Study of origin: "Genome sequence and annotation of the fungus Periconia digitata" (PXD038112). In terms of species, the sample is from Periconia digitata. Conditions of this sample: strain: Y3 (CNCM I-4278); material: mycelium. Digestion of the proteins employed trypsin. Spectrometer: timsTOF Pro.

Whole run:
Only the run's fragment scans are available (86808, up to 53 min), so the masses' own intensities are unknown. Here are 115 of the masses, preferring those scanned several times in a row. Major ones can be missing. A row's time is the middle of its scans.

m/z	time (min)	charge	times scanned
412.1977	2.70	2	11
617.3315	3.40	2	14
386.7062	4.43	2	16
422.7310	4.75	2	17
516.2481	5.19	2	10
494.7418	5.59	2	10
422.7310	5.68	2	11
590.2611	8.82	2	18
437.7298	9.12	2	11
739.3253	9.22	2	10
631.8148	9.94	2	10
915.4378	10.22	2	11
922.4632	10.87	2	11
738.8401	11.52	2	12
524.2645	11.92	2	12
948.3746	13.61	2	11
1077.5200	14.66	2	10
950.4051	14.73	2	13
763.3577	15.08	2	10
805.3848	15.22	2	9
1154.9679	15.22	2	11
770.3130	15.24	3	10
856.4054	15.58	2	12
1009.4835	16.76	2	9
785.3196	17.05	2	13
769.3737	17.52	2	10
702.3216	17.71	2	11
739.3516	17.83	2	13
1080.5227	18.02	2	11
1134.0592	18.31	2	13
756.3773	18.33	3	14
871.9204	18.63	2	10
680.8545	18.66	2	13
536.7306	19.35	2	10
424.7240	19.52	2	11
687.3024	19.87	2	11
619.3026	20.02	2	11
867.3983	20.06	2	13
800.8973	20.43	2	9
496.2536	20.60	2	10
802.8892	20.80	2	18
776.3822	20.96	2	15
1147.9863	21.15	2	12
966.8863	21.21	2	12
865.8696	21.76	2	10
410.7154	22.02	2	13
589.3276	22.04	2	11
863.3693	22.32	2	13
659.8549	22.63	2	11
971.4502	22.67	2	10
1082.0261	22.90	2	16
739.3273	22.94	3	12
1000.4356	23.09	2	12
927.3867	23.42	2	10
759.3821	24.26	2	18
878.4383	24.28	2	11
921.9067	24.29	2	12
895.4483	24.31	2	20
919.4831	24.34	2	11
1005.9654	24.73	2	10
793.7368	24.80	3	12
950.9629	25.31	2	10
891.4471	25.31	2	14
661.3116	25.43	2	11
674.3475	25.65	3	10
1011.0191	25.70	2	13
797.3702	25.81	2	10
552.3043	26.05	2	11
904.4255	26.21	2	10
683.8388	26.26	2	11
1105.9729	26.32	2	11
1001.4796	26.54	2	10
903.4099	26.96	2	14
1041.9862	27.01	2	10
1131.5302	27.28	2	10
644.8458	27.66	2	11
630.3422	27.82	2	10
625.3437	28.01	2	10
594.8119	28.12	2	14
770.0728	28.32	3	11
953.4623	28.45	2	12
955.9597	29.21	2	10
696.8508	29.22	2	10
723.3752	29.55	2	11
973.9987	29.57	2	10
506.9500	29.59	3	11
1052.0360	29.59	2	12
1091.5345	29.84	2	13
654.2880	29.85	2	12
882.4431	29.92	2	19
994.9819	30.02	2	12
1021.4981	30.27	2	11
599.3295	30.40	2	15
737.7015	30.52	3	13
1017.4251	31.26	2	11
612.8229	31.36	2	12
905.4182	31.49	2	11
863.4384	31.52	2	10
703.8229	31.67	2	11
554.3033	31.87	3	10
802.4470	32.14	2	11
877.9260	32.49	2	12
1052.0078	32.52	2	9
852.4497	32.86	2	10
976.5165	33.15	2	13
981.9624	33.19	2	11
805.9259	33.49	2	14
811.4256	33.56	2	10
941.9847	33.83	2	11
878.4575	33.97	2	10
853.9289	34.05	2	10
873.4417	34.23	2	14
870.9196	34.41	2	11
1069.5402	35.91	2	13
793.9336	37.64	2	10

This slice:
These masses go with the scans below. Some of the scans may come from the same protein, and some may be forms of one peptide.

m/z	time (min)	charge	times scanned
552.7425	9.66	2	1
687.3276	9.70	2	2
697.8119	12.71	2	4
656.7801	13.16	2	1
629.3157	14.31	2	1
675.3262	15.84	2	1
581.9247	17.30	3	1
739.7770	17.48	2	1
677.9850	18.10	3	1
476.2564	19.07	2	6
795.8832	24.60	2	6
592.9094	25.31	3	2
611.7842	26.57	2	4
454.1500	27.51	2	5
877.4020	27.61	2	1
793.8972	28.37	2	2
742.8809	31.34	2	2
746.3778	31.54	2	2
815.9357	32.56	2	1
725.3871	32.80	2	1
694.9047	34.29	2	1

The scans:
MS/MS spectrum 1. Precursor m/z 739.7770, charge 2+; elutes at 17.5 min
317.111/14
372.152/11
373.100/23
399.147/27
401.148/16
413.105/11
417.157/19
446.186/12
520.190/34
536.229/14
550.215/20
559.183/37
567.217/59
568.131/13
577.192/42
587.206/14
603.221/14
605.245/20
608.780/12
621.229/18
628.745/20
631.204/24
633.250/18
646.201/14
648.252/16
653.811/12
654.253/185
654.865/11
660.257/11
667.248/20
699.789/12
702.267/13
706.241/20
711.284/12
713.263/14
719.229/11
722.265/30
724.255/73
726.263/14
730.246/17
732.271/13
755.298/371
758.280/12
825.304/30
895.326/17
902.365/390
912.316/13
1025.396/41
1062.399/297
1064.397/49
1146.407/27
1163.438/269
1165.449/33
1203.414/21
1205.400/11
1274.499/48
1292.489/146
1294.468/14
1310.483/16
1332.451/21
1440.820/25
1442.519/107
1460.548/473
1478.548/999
Fragment annotation: 399.147 -> b4-H2O, 417.157 -> b4, 559.183 -> b5-H2O, 567.217 -> y4, 577.192 -> b5, 654.253 -> y5, 702.267 -> y11-H2O(2+), 706.241 -> b6-H2O, 711.284 -> y11(2+), 724.255 -> b6, 755.298 -> y6, 825.304 -> b7, 902.365 -> y7, 912.316 -> b8, 1062.399 -> y8, 1146.407 -> y9-NH3, 1163.438 -> y9, 1203.414 -> b10, 1274.499 -> y10-H2O, 1292.489 -> y10, 1332.451 -> b11, 1478.548 -> precursor
Suggested sequence: GEETC[Carbamidomethyl]FTSC[Carbamidomethyl]MEK, 99%

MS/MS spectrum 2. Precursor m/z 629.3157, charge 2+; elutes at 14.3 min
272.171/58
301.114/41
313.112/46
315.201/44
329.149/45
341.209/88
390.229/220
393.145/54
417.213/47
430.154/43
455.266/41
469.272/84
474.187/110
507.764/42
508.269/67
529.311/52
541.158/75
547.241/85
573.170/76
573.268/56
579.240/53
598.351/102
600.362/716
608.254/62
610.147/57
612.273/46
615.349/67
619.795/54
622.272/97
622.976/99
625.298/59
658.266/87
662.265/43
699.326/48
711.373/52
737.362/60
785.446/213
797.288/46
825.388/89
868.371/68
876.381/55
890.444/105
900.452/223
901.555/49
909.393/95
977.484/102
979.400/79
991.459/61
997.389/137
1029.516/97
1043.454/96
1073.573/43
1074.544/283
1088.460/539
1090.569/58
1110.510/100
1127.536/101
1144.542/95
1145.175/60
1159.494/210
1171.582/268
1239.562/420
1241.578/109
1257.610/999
Fragment annotation: 390.229 -> y4, 600.362 -> y6, 658.266 -> b6, 785.446 -> y8, 1029.516 -> y10, 1144.542 -> y11
Suggested sequence: LDEDGQPITAAK, 90%

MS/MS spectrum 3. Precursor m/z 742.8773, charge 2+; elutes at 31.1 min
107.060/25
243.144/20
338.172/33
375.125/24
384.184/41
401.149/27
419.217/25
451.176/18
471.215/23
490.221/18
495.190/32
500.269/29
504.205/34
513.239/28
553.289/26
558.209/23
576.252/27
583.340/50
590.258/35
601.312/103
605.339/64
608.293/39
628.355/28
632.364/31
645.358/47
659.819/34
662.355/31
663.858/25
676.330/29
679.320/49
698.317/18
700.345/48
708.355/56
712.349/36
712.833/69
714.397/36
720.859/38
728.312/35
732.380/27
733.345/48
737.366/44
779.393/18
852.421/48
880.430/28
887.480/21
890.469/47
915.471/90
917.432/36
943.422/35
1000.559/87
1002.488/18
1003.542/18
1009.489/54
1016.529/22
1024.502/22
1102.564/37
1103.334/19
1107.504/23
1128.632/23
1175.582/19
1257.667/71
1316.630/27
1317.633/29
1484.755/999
Fragment annotation: 384.184 -> b4, 471.215 -> b5, 605.339 -> y5, 733.345 -> b7, 852.421 -> a8, 880.430 -> b8, 915.471 -> y7, 1316.630 -> y11, 1317.633 -> y11 iso1
Suggested sequence: APTNSVYFGPYLR, 35%

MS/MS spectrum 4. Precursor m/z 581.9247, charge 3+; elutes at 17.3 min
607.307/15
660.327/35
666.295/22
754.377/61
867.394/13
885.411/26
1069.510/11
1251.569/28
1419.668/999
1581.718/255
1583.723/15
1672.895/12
Fragment annotation: nothing assigned
Suggested sequence: unidentified

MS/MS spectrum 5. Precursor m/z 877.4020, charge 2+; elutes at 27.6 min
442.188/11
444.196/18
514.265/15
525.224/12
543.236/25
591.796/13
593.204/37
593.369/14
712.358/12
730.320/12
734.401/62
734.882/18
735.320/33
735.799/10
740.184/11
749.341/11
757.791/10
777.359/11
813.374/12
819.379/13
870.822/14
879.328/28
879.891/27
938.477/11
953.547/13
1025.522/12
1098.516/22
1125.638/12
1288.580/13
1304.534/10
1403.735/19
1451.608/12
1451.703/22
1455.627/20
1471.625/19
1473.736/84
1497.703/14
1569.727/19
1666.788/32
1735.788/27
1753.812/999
Fragment annotation: 442.188 -> b5, 525.224 -> b6-H2O, 543.236 -> b6, 593.369 -> y5, 938.477 -> y8, 1098.516 -> y9, 1569.727 -> y14, 1666.788 -> y15, 1753.812 -> precursor
Suggested sequence: SPAGETIC[Carbamidomethyl]NAC[Carbamidomethyl]GLYLK, 90%

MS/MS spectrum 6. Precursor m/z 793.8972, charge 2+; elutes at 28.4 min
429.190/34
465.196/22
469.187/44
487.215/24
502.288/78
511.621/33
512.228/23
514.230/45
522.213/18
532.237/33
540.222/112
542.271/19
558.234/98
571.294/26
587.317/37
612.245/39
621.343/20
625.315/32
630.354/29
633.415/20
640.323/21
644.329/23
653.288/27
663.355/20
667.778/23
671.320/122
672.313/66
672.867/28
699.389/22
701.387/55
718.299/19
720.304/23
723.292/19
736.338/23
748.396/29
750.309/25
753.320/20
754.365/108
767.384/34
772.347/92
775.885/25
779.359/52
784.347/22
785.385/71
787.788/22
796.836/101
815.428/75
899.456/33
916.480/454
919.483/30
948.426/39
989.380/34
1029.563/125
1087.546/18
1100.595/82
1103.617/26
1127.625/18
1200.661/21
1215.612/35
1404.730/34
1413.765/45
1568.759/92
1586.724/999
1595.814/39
Fragment annotation: 469.187 -> b4-H2O, 502.288 -> y4, 540.222 -> b5-H2O, 558.234 -> b5, 630.354 -> y5, 671.320 -> b6, 701.387 -> y6, 754.365 -> b7-H2O, 785.385 -> precursor-NH3(2+), 815.428 -> y7, 899.456 -> y8-NH3, 916.480 -> y8, 1029.563 -> y9, 1100.595 -> y10, 1215.612 -> y11
Suggested sequence: ELEDAITNAQNQLK, 99%

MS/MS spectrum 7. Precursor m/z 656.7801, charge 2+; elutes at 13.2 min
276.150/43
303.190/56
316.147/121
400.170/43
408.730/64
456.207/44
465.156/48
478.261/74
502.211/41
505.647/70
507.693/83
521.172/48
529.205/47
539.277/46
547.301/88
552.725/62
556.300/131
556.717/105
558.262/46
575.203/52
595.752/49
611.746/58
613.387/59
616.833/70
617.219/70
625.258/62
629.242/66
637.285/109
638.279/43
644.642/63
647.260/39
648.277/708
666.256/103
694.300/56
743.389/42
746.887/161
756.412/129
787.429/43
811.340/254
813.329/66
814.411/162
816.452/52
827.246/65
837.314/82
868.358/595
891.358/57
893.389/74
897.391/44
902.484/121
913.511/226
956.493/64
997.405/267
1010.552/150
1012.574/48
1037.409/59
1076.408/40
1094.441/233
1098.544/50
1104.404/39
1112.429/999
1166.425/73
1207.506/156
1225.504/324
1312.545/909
Fragment annotation: 276.150 -> y2, 316.147 -> b3, 465.156 -> int(DEGY), 502.211 -> b5, 556.717 -> y10(2+), 647.260 -> b6-H2O, 648.277 -> y6, 811.340 -> y7, 837.314 -> b8, 868.358 -> y8, 997.405 -> y9, 1037.409 -> b10, 1112.429 -> y10, 1166.425 -> b11, 1207.506 -> y11-H2O, 1225.504 -> y11, 1312.545 -> precursor
Suggested sequence: SLDEGYGDEAEK, 99%

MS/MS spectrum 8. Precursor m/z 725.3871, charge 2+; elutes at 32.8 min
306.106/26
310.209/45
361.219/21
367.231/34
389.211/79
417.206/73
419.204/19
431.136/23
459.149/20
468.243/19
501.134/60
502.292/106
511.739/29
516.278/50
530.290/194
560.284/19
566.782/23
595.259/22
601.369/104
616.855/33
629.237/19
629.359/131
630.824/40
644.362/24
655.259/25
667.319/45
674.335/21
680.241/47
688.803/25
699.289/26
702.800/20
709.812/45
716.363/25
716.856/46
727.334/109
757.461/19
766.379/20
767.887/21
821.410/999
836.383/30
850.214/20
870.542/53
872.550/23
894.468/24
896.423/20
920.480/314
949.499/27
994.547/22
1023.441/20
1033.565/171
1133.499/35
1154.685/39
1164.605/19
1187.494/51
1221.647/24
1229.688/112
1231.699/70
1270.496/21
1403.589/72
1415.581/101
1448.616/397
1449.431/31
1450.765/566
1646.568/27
Fragment annotation: 310.209 -> int(PVI), 367.231 -> int(GPVI), 417.206 -> b4, 530.290 -> b5, 601.369 -> a6, 629.359 -> b6, 821.410 -> y7, 920.480 -> y8, 1033.565 -> y9, 1229.688 -> y11
Suggested sequence: YGPVIVPSLEYGR, 90%

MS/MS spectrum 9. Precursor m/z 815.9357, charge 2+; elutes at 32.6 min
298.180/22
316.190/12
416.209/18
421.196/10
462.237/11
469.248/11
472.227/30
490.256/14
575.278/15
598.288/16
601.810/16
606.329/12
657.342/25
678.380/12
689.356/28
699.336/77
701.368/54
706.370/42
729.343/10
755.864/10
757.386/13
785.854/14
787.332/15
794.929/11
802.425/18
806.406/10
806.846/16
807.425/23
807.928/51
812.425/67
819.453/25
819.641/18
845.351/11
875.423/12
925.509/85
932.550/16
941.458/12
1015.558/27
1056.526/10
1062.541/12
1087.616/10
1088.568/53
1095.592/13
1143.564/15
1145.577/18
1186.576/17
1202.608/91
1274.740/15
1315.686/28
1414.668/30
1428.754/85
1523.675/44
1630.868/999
Fragment annotation: 298.180 -> b3-H2O, 316.190 -> b3, 469.248 -> y4, 598.288 -> y5, 601.810 -> y10(2+), 678.380 -> a6, 689.356 -> b6-NH3, 699.336 -> y6, 706.370 -> b6, 802.425 -> b7-NH3, 807.425 -> precursor-NH3(2+), 812.425 -> y7, 819.453 -> b7, 925.509 -> y8, 932.550 -> b8, 1015.558 -> b9-H2O, 1088.568 -> y9, 1202.608 -> y10, 1315.686 -> y11, 1428.754 -> y12, 1630.868 -> precursor
Suggested sequence: TTLLNYILTEQHGK, 99%

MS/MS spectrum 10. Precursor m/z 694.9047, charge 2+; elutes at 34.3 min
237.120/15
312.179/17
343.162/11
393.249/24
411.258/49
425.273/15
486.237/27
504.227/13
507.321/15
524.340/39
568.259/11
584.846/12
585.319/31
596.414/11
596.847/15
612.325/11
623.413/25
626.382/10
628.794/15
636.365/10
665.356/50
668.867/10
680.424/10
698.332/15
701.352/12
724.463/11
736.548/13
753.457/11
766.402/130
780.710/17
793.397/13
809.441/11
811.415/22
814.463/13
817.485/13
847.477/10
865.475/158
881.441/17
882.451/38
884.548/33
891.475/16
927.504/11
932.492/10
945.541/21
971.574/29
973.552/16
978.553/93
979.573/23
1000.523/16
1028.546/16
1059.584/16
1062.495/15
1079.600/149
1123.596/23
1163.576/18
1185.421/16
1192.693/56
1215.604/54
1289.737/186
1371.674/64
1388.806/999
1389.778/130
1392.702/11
Fragment annotation: 393.249 -> b4-H2O, 411.258 -> b4, 425.273 -> int(PITI), 524.340 -> b5, 596.847 -> y12(2+), 623.413 -> b6, 636.365 -> y13-H2O(2+), 665.356 -> y7, 724.463 -> b7, 766.402 -> y8, 865.475 -> y9, 978.553 -> y10, 1079.600 -> y11, 1192.693 -> y12, 1289.737 -> y13, 1388.806 -> precursor
Suggested sequence: VPITIVTGYLGAGK, 99%

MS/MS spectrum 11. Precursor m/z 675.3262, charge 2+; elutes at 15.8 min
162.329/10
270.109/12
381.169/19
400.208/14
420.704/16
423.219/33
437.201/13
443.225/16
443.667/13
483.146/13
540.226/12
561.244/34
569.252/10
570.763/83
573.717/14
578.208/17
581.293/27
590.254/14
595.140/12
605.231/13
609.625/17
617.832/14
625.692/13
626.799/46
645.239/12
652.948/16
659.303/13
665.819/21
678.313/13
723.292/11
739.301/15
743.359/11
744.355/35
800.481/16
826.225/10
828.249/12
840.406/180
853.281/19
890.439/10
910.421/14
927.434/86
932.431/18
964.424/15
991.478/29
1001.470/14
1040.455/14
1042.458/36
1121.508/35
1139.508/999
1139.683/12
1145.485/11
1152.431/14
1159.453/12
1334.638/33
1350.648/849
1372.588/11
Fragment annotation: 420.704 -> y8(2+), 423.219 -> b4, 540.226 -> int(PETPD), 626.799 -> y12(2+), 743.359 -> y7, 840.406 -> y8, 910.421 -> y9-NH3, 927.434 -> y9, 991.478 -> b10, 1042.458 -> y10, 1121.508 -> y11-H2O, 1139.508 -> y11
Suggested sequence: PLPDSPGPETPDK, 99%

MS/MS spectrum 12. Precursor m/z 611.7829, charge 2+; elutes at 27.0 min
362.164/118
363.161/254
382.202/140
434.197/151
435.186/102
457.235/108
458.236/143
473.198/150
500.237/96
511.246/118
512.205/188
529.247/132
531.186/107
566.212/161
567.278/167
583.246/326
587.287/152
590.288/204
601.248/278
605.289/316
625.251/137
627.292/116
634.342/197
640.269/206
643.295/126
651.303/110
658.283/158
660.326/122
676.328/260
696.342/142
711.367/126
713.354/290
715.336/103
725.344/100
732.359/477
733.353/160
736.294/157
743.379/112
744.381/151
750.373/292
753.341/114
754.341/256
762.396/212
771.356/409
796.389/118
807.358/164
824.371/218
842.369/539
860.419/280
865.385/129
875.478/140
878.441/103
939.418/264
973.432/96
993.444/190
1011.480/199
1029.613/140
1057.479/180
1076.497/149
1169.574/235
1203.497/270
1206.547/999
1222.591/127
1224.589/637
Fragment annotation: 363.161 -> y3-H2O, 434.197 -> y4-H2O, 435.186 -> y4-NH3, 473.198 -> b4, 512.205 -> b5-H2O, 583.246 -> b6-H2O, 601.248 -> b6, 605.289 -> y6-NH3, 640.269 -> b7-H2O, 658.283 -> b7, 676.328 -> y7-NH3, 732.359 -> y8-H2O, 733.353 -> y8-NH3, 750.373 -> y8, 753.341 -> b8-H2O, 754.341 -> b8-NH3, 771.356 -> b8, 824.371 -> b9-H2O, 860.419 -> y9-H2O, 878.441 -> y9, 939.418 -> b10-NH3, 1057.479 -> b11, 1076.497 -> y11-NH3
Suggested sequence: ESQQGAGLANTF, 99%

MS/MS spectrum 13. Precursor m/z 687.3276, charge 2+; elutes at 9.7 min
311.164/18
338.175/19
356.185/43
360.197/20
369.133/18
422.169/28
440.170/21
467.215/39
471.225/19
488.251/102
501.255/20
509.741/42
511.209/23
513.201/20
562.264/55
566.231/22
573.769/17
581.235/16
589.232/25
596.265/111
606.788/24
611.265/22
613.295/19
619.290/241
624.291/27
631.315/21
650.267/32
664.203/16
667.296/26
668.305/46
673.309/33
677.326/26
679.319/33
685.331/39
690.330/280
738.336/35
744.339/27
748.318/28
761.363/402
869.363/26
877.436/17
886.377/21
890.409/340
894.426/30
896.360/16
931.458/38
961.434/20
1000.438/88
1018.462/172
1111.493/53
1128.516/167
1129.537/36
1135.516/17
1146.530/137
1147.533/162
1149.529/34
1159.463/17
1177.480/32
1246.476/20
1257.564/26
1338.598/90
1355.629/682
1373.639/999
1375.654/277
Fragment annotation: 338.175 -> b3-H2O, 356.185 -> b3, 360.197 -> y3, 467.215 -> b4-NH3, 471.225 -> y4-NH3, 488.251 -> y4, 509.741 -> y9(2+), 573.769 -> y10(2+), 596.265 -> b5-NH3, 613.295 -> b5, 619.290 -> y5, 667.296 -> b6-NH3, 673.309 -> y6-NH3, 690.330 -> y6, 738.336 -> b7-NH3, 744.339 -> y7-NH3, 761.363 -> y7, 869.363 -> b8-NH3, 890.409 -> y8, 1000.438 -> y9-H2O, 1018.462 -> y9, 1111.493 -> b10-NH3, 1128.516 -> b10, 1146.530 -> y10, 1147.533 -> y10 iso1
Suggested sequence: QVQQEAAMQNAR, 99%

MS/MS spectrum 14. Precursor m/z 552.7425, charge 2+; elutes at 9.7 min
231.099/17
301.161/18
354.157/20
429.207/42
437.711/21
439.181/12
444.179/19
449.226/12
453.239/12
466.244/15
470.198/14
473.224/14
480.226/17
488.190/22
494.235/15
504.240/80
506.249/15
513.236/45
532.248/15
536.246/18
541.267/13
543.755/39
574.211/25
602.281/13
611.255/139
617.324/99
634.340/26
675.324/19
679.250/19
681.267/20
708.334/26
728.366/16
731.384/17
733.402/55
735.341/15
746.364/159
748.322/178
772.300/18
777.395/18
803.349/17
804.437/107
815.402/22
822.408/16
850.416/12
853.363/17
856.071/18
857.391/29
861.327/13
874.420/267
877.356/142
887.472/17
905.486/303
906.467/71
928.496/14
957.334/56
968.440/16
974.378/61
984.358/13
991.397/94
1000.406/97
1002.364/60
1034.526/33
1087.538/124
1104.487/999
Fragment annotation: 439.181 -> y6(2+), 494.235 -> b4, 611.255 -> y4, 877.356 -> y6, 974.378 -> y7-NH3, 991.397 -> y7, 1104.487 -> precursor
Suggested sequence: LNEHC[Carbamidomethyl]FER, 75%
Probably co-isolated: AQTAVETTGVK (2+), giving 634.340 -> y6, 733.402 -> y7, 804.437 -> y8, 905.486 -> y9

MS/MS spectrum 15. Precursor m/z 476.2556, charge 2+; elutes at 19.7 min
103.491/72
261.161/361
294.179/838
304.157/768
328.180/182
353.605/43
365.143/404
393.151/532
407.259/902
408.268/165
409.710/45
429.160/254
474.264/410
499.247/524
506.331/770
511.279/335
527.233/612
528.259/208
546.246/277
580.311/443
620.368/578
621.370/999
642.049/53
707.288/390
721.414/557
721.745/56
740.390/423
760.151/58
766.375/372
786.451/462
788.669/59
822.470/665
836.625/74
Fragment annotation: 294.179 -> y2, 407.259 -> y3, 429.160 -> b4-NH3, 474.264 -> int(NVLF), 506.331 -> y4, 527.233 -> b5-H2O, 620.368 -> y5, 721.414 -> y6, 822.470 -> y7
Suggested sequence: ETTNVLFK, 99%

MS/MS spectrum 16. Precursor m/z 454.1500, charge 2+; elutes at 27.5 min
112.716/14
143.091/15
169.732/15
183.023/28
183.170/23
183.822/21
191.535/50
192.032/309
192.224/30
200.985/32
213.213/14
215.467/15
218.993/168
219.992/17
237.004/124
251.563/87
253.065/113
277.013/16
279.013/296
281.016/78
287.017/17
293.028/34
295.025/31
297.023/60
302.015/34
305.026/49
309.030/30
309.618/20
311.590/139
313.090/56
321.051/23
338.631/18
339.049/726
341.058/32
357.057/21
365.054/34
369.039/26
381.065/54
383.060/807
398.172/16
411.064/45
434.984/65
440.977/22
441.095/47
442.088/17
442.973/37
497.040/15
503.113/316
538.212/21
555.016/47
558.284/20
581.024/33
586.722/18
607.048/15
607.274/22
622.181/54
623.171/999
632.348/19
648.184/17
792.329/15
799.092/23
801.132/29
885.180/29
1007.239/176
Fragment annotation: nothing assigned
Suggested sequence: not identified

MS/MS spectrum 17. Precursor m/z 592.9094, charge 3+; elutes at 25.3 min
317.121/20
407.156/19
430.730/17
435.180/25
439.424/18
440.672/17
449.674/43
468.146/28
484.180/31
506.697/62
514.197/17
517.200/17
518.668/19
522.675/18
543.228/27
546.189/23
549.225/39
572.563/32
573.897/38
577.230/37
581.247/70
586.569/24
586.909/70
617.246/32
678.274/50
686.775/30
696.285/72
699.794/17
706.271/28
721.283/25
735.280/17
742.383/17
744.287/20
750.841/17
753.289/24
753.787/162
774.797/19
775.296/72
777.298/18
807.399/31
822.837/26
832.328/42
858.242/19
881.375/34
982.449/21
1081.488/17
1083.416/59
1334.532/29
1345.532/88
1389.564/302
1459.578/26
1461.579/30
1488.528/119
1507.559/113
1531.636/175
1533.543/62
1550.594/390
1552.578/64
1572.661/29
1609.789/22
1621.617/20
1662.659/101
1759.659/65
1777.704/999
Fragment annotation: nothing assigned
Suggested sequence: not identified

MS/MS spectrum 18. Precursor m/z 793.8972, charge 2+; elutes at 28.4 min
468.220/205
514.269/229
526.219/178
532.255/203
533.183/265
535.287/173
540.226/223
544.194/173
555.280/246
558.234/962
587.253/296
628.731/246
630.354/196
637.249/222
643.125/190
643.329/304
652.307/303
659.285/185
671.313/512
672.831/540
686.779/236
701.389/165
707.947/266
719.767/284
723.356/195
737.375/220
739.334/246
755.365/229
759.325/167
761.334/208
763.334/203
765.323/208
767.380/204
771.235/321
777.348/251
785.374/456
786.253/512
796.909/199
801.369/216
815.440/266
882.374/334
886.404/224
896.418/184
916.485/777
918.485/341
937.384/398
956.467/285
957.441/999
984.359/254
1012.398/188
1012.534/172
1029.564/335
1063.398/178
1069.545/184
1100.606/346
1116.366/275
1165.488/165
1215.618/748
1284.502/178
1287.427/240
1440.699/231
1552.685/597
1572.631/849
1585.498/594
The same precursor as scan 6 and at about the same time. Recurring here: scan 6's b6, y5, y6, y7, y8, y9, y10 and y11.
Fragment annotation: 540.226 -> b5-H2O, 558.234 -> b5, 630.354 -> y5, 643.329 -> a6, 671.313 -> b6, 672.831 -> y12(2+), 701.389 -> y6, 785.374 -> precursor-NH3(2+), 815.440 -> y7, 886.404 -> b8, 916.485 -> y8, 957.441 -> b9, 1012.534 -> y9-NH3, 1029.564 -> y9, 1100.606 -> y10, 1215.618 -> y11, 1440.699 -> b13
Suggested sequence: ELEDAITNAQNQLK, 99%

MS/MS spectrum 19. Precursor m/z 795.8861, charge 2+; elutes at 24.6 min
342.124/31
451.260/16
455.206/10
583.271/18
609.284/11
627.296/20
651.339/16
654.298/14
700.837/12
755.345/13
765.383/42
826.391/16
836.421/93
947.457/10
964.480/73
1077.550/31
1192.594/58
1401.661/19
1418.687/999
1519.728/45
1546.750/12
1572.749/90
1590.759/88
Fragment annotation: nothing assigned
Suggested sequence: no peptide assigned

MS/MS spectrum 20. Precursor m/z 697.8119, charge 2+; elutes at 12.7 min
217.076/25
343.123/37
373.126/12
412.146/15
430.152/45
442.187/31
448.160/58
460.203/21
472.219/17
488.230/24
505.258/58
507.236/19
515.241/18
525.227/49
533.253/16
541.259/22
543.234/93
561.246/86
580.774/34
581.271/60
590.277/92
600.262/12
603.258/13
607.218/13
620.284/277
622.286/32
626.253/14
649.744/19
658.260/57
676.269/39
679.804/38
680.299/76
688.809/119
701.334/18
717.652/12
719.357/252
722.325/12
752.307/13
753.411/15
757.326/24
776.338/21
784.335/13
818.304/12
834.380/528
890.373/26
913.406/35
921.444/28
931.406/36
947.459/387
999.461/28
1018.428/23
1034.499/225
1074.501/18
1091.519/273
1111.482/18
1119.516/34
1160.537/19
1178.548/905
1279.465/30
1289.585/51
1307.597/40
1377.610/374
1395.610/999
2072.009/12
Fragment annotation: nothing assigned
Suggested sequence: unassigned

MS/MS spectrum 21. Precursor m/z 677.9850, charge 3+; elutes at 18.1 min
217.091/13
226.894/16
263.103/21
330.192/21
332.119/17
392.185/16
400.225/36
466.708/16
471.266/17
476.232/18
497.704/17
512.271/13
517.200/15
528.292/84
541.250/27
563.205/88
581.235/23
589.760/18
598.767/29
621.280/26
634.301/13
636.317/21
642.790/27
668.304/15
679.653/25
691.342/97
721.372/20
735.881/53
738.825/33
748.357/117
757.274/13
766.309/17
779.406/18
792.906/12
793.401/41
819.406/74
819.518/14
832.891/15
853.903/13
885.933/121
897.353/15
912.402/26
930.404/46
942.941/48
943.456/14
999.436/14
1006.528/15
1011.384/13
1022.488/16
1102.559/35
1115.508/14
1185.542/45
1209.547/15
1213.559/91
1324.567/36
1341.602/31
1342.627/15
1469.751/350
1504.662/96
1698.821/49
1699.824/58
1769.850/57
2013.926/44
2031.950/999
Fragment annotation: 263.103 -> b2, 400.225 -> y4, 471.266 -> y5, 528.292 -> y6, 563.205 -> b5, 598.767 -> b11-NH3(2+), 634.301 -> b12-NH3(2+), 642.790 -> b12(2+), 691.342 -> y7, 748.357 -> y8, 757.274 -> b7-NH3, 792.906 -> y16(2+), 819.406 -> y9, 912.402 -> b8-H2O, 930.404 -> b8, 942.941 -> y19(2+), 1102.559 -> y12, 1213.559 -> b11, 1324.567 -> b13-NH3, 1341.602 -> b13, 1469.751 -> y15, 1504.662 -> b14, 1698.821 -> y17, 1699.824 -> y17 iso1, 1769.850 -> y18, 2031.950 -> precursor
Suggested sequence: FDANDPNRPSVAGYGAAPGR, 99%

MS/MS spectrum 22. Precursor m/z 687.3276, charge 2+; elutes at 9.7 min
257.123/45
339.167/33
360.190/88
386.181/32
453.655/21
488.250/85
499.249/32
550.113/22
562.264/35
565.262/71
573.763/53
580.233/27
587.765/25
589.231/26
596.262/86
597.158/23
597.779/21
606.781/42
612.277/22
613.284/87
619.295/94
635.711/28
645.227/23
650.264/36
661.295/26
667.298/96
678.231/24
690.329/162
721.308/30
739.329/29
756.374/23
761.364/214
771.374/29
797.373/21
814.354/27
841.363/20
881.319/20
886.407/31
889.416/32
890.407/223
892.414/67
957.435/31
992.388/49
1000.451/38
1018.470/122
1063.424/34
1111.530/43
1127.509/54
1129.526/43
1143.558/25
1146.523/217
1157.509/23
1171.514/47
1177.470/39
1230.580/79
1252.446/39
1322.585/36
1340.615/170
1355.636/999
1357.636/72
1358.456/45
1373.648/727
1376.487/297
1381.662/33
The same precursor as scan 13 and at about the same time. Recurring here: scan 13's y4, y5, y6, y7, y8, y9, y10 and y10(2+).
Fragment annotation: 339.167 -> b3-NH3, 360.190 -> y3, 488.250 -> y4, 565.262 -> y10-NH3(2+), 573.763 -> y10(2+), 596.262 -> b5-NH3, 613.284 -> b5, 619.295 -> y5, 667.298 -> b6-NH3, 690.329 -> y6, 761.364 -> y7, 886.407 -> b8, 890.407 -> y8, 1000.451 -> y9-H2O, 1018.470 -> y9, 1146.523 -> y10, 1373.648 -> precursor
Suggested sequence: QVQQEAAMQNAR, 99%

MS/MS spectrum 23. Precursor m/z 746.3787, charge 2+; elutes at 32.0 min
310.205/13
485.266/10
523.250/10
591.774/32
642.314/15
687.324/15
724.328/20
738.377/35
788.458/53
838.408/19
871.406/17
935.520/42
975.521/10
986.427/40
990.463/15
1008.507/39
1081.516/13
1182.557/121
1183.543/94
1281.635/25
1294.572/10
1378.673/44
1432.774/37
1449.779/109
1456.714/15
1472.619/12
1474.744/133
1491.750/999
Fragment annotation: 591.774 -> y10(2+), 724.328 -> y6, 871.406 -> y7, 986.427 -> y8, 1182.557 -> y10, 1281.635 -> y11, 1378.673 -> y12, 1491.750 -> precursor
Suggested sequence: IPVPVDFTNYNGR, 90%

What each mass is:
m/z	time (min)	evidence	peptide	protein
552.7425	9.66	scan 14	LNEHC[Carbamidomethyl]FER (uncertain)	Mitochondrial import inner membrane translocase subunit (A0A9W4UGM2), if the peptide is right
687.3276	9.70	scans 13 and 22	QVQQEAAMQNAR	Mitochondrial import inner membrane translocase subunit (A0A9W4UGM2)
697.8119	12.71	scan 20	unknown	-
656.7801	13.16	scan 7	SLDEGYGDEAEK	COBW domain-containing protein 1 (A0A9W4UIY8)
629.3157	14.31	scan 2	LDEDGQPITAAK	TAFII55 protein conserved region domain-containing protein (A0A9W4XEJ1)
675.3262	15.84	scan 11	PLPDSPGPETPDK	WW domain-containing protein (A0A9W4XS04)
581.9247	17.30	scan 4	unknown	-
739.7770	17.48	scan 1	GEETC[Carbamidomethyl]FTSC[Carbamidomethyl]MEK	Mitochondrial import inner membrane translocase subunit (A0A9W4UGM2)
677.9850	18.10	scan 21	FDANDPNRPSVAGYGAAPGR	WW domain-containing protein (A0A9W4XS04)
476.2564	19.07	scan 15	ETTNVLFK	TAFII55 protein conserved region domain-containing protein (A0A9W4XEJ1)
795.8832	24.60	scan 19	unknown	-
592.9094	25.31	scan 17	unknown	-
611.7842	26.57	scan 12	ESQQGAGLANTF	Mitochondrial import inner membrane translocase subunit (A0A9W4UGM2)
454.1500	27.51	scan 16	unknown	-
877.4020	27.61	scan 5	SPAGETIC[Carbamidomethyl]NAC[Carbamidomethyl]GLYLK	GATA-type domain-containing protein (A0A9W4UTS0)
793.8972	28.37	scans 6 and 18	ELEDAITNAQNQLK	TAFII55 protein conserved region domain-containing protein (A0A9W4XEJ1)
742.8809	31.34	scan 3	APTNSVYFGPYLR (only a guess)	WW domain-containing protein (A0A9W4XS04), if the peptide is right
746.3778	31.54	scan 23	IPVPVDFTNYNGR	GATA-type domain-containing protein (A0A9W4UTS0)
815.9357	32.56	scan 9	TTLLNYILTEQHGK	COBW domain-containing protein 1 (A0A9W4UIY8)
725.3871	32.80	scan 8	YGPVIVPSLEYGR	WW domain-containing protein (A0A9W4XS04)
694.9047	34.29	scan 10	VPITIVTGYLGAGK	COBW domain-containing protein 1 (A0A9W4UIY8)

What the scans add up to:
- Scans 1, 12, 13 and 22: 3 peptides of Mitochondrial import inner membrane translocase subunit (PDIGIT_LOCUS7587, A0A9W4UGM2). These scans cover residues 14-25, 50-61 and 80-91 of its 91 residues. Scan 14 may belong here too.
- Scans 2, 6, 15 and 18: 3 peptides of TAFII55 protein conserved region domain-containing protein (PDIGIT_LOCUS1995, A0A9W4XEJ1). These scans cover residues 83-94 and 544-565 of its 592 residues.
- Scans 5 and 23: 2 peptides of GATA-type domain-containing protein (PDIGIT_LOCUS15401, A0A9W4UTS0). These scans cover residues 140-155 and 383-395 of its 520 residues.
- Scans 7, 9 and 10: 3 peptides of COBW domain-containing protein 1 (PDIGIT_LOCUS10575, A0A9W4UIY8). These scans cover residues 43-70 and 181-192 of its 408 residues.
- Scans 8, 11 and 21: 3 peptides of WW domain-containing protein (PDIGIT_LOCUS14645, A0A9W4XS04). These scans cover residues 127-146, 167-179 and 1227-1239 of its 1239 residues. Scan 3 may belong here too.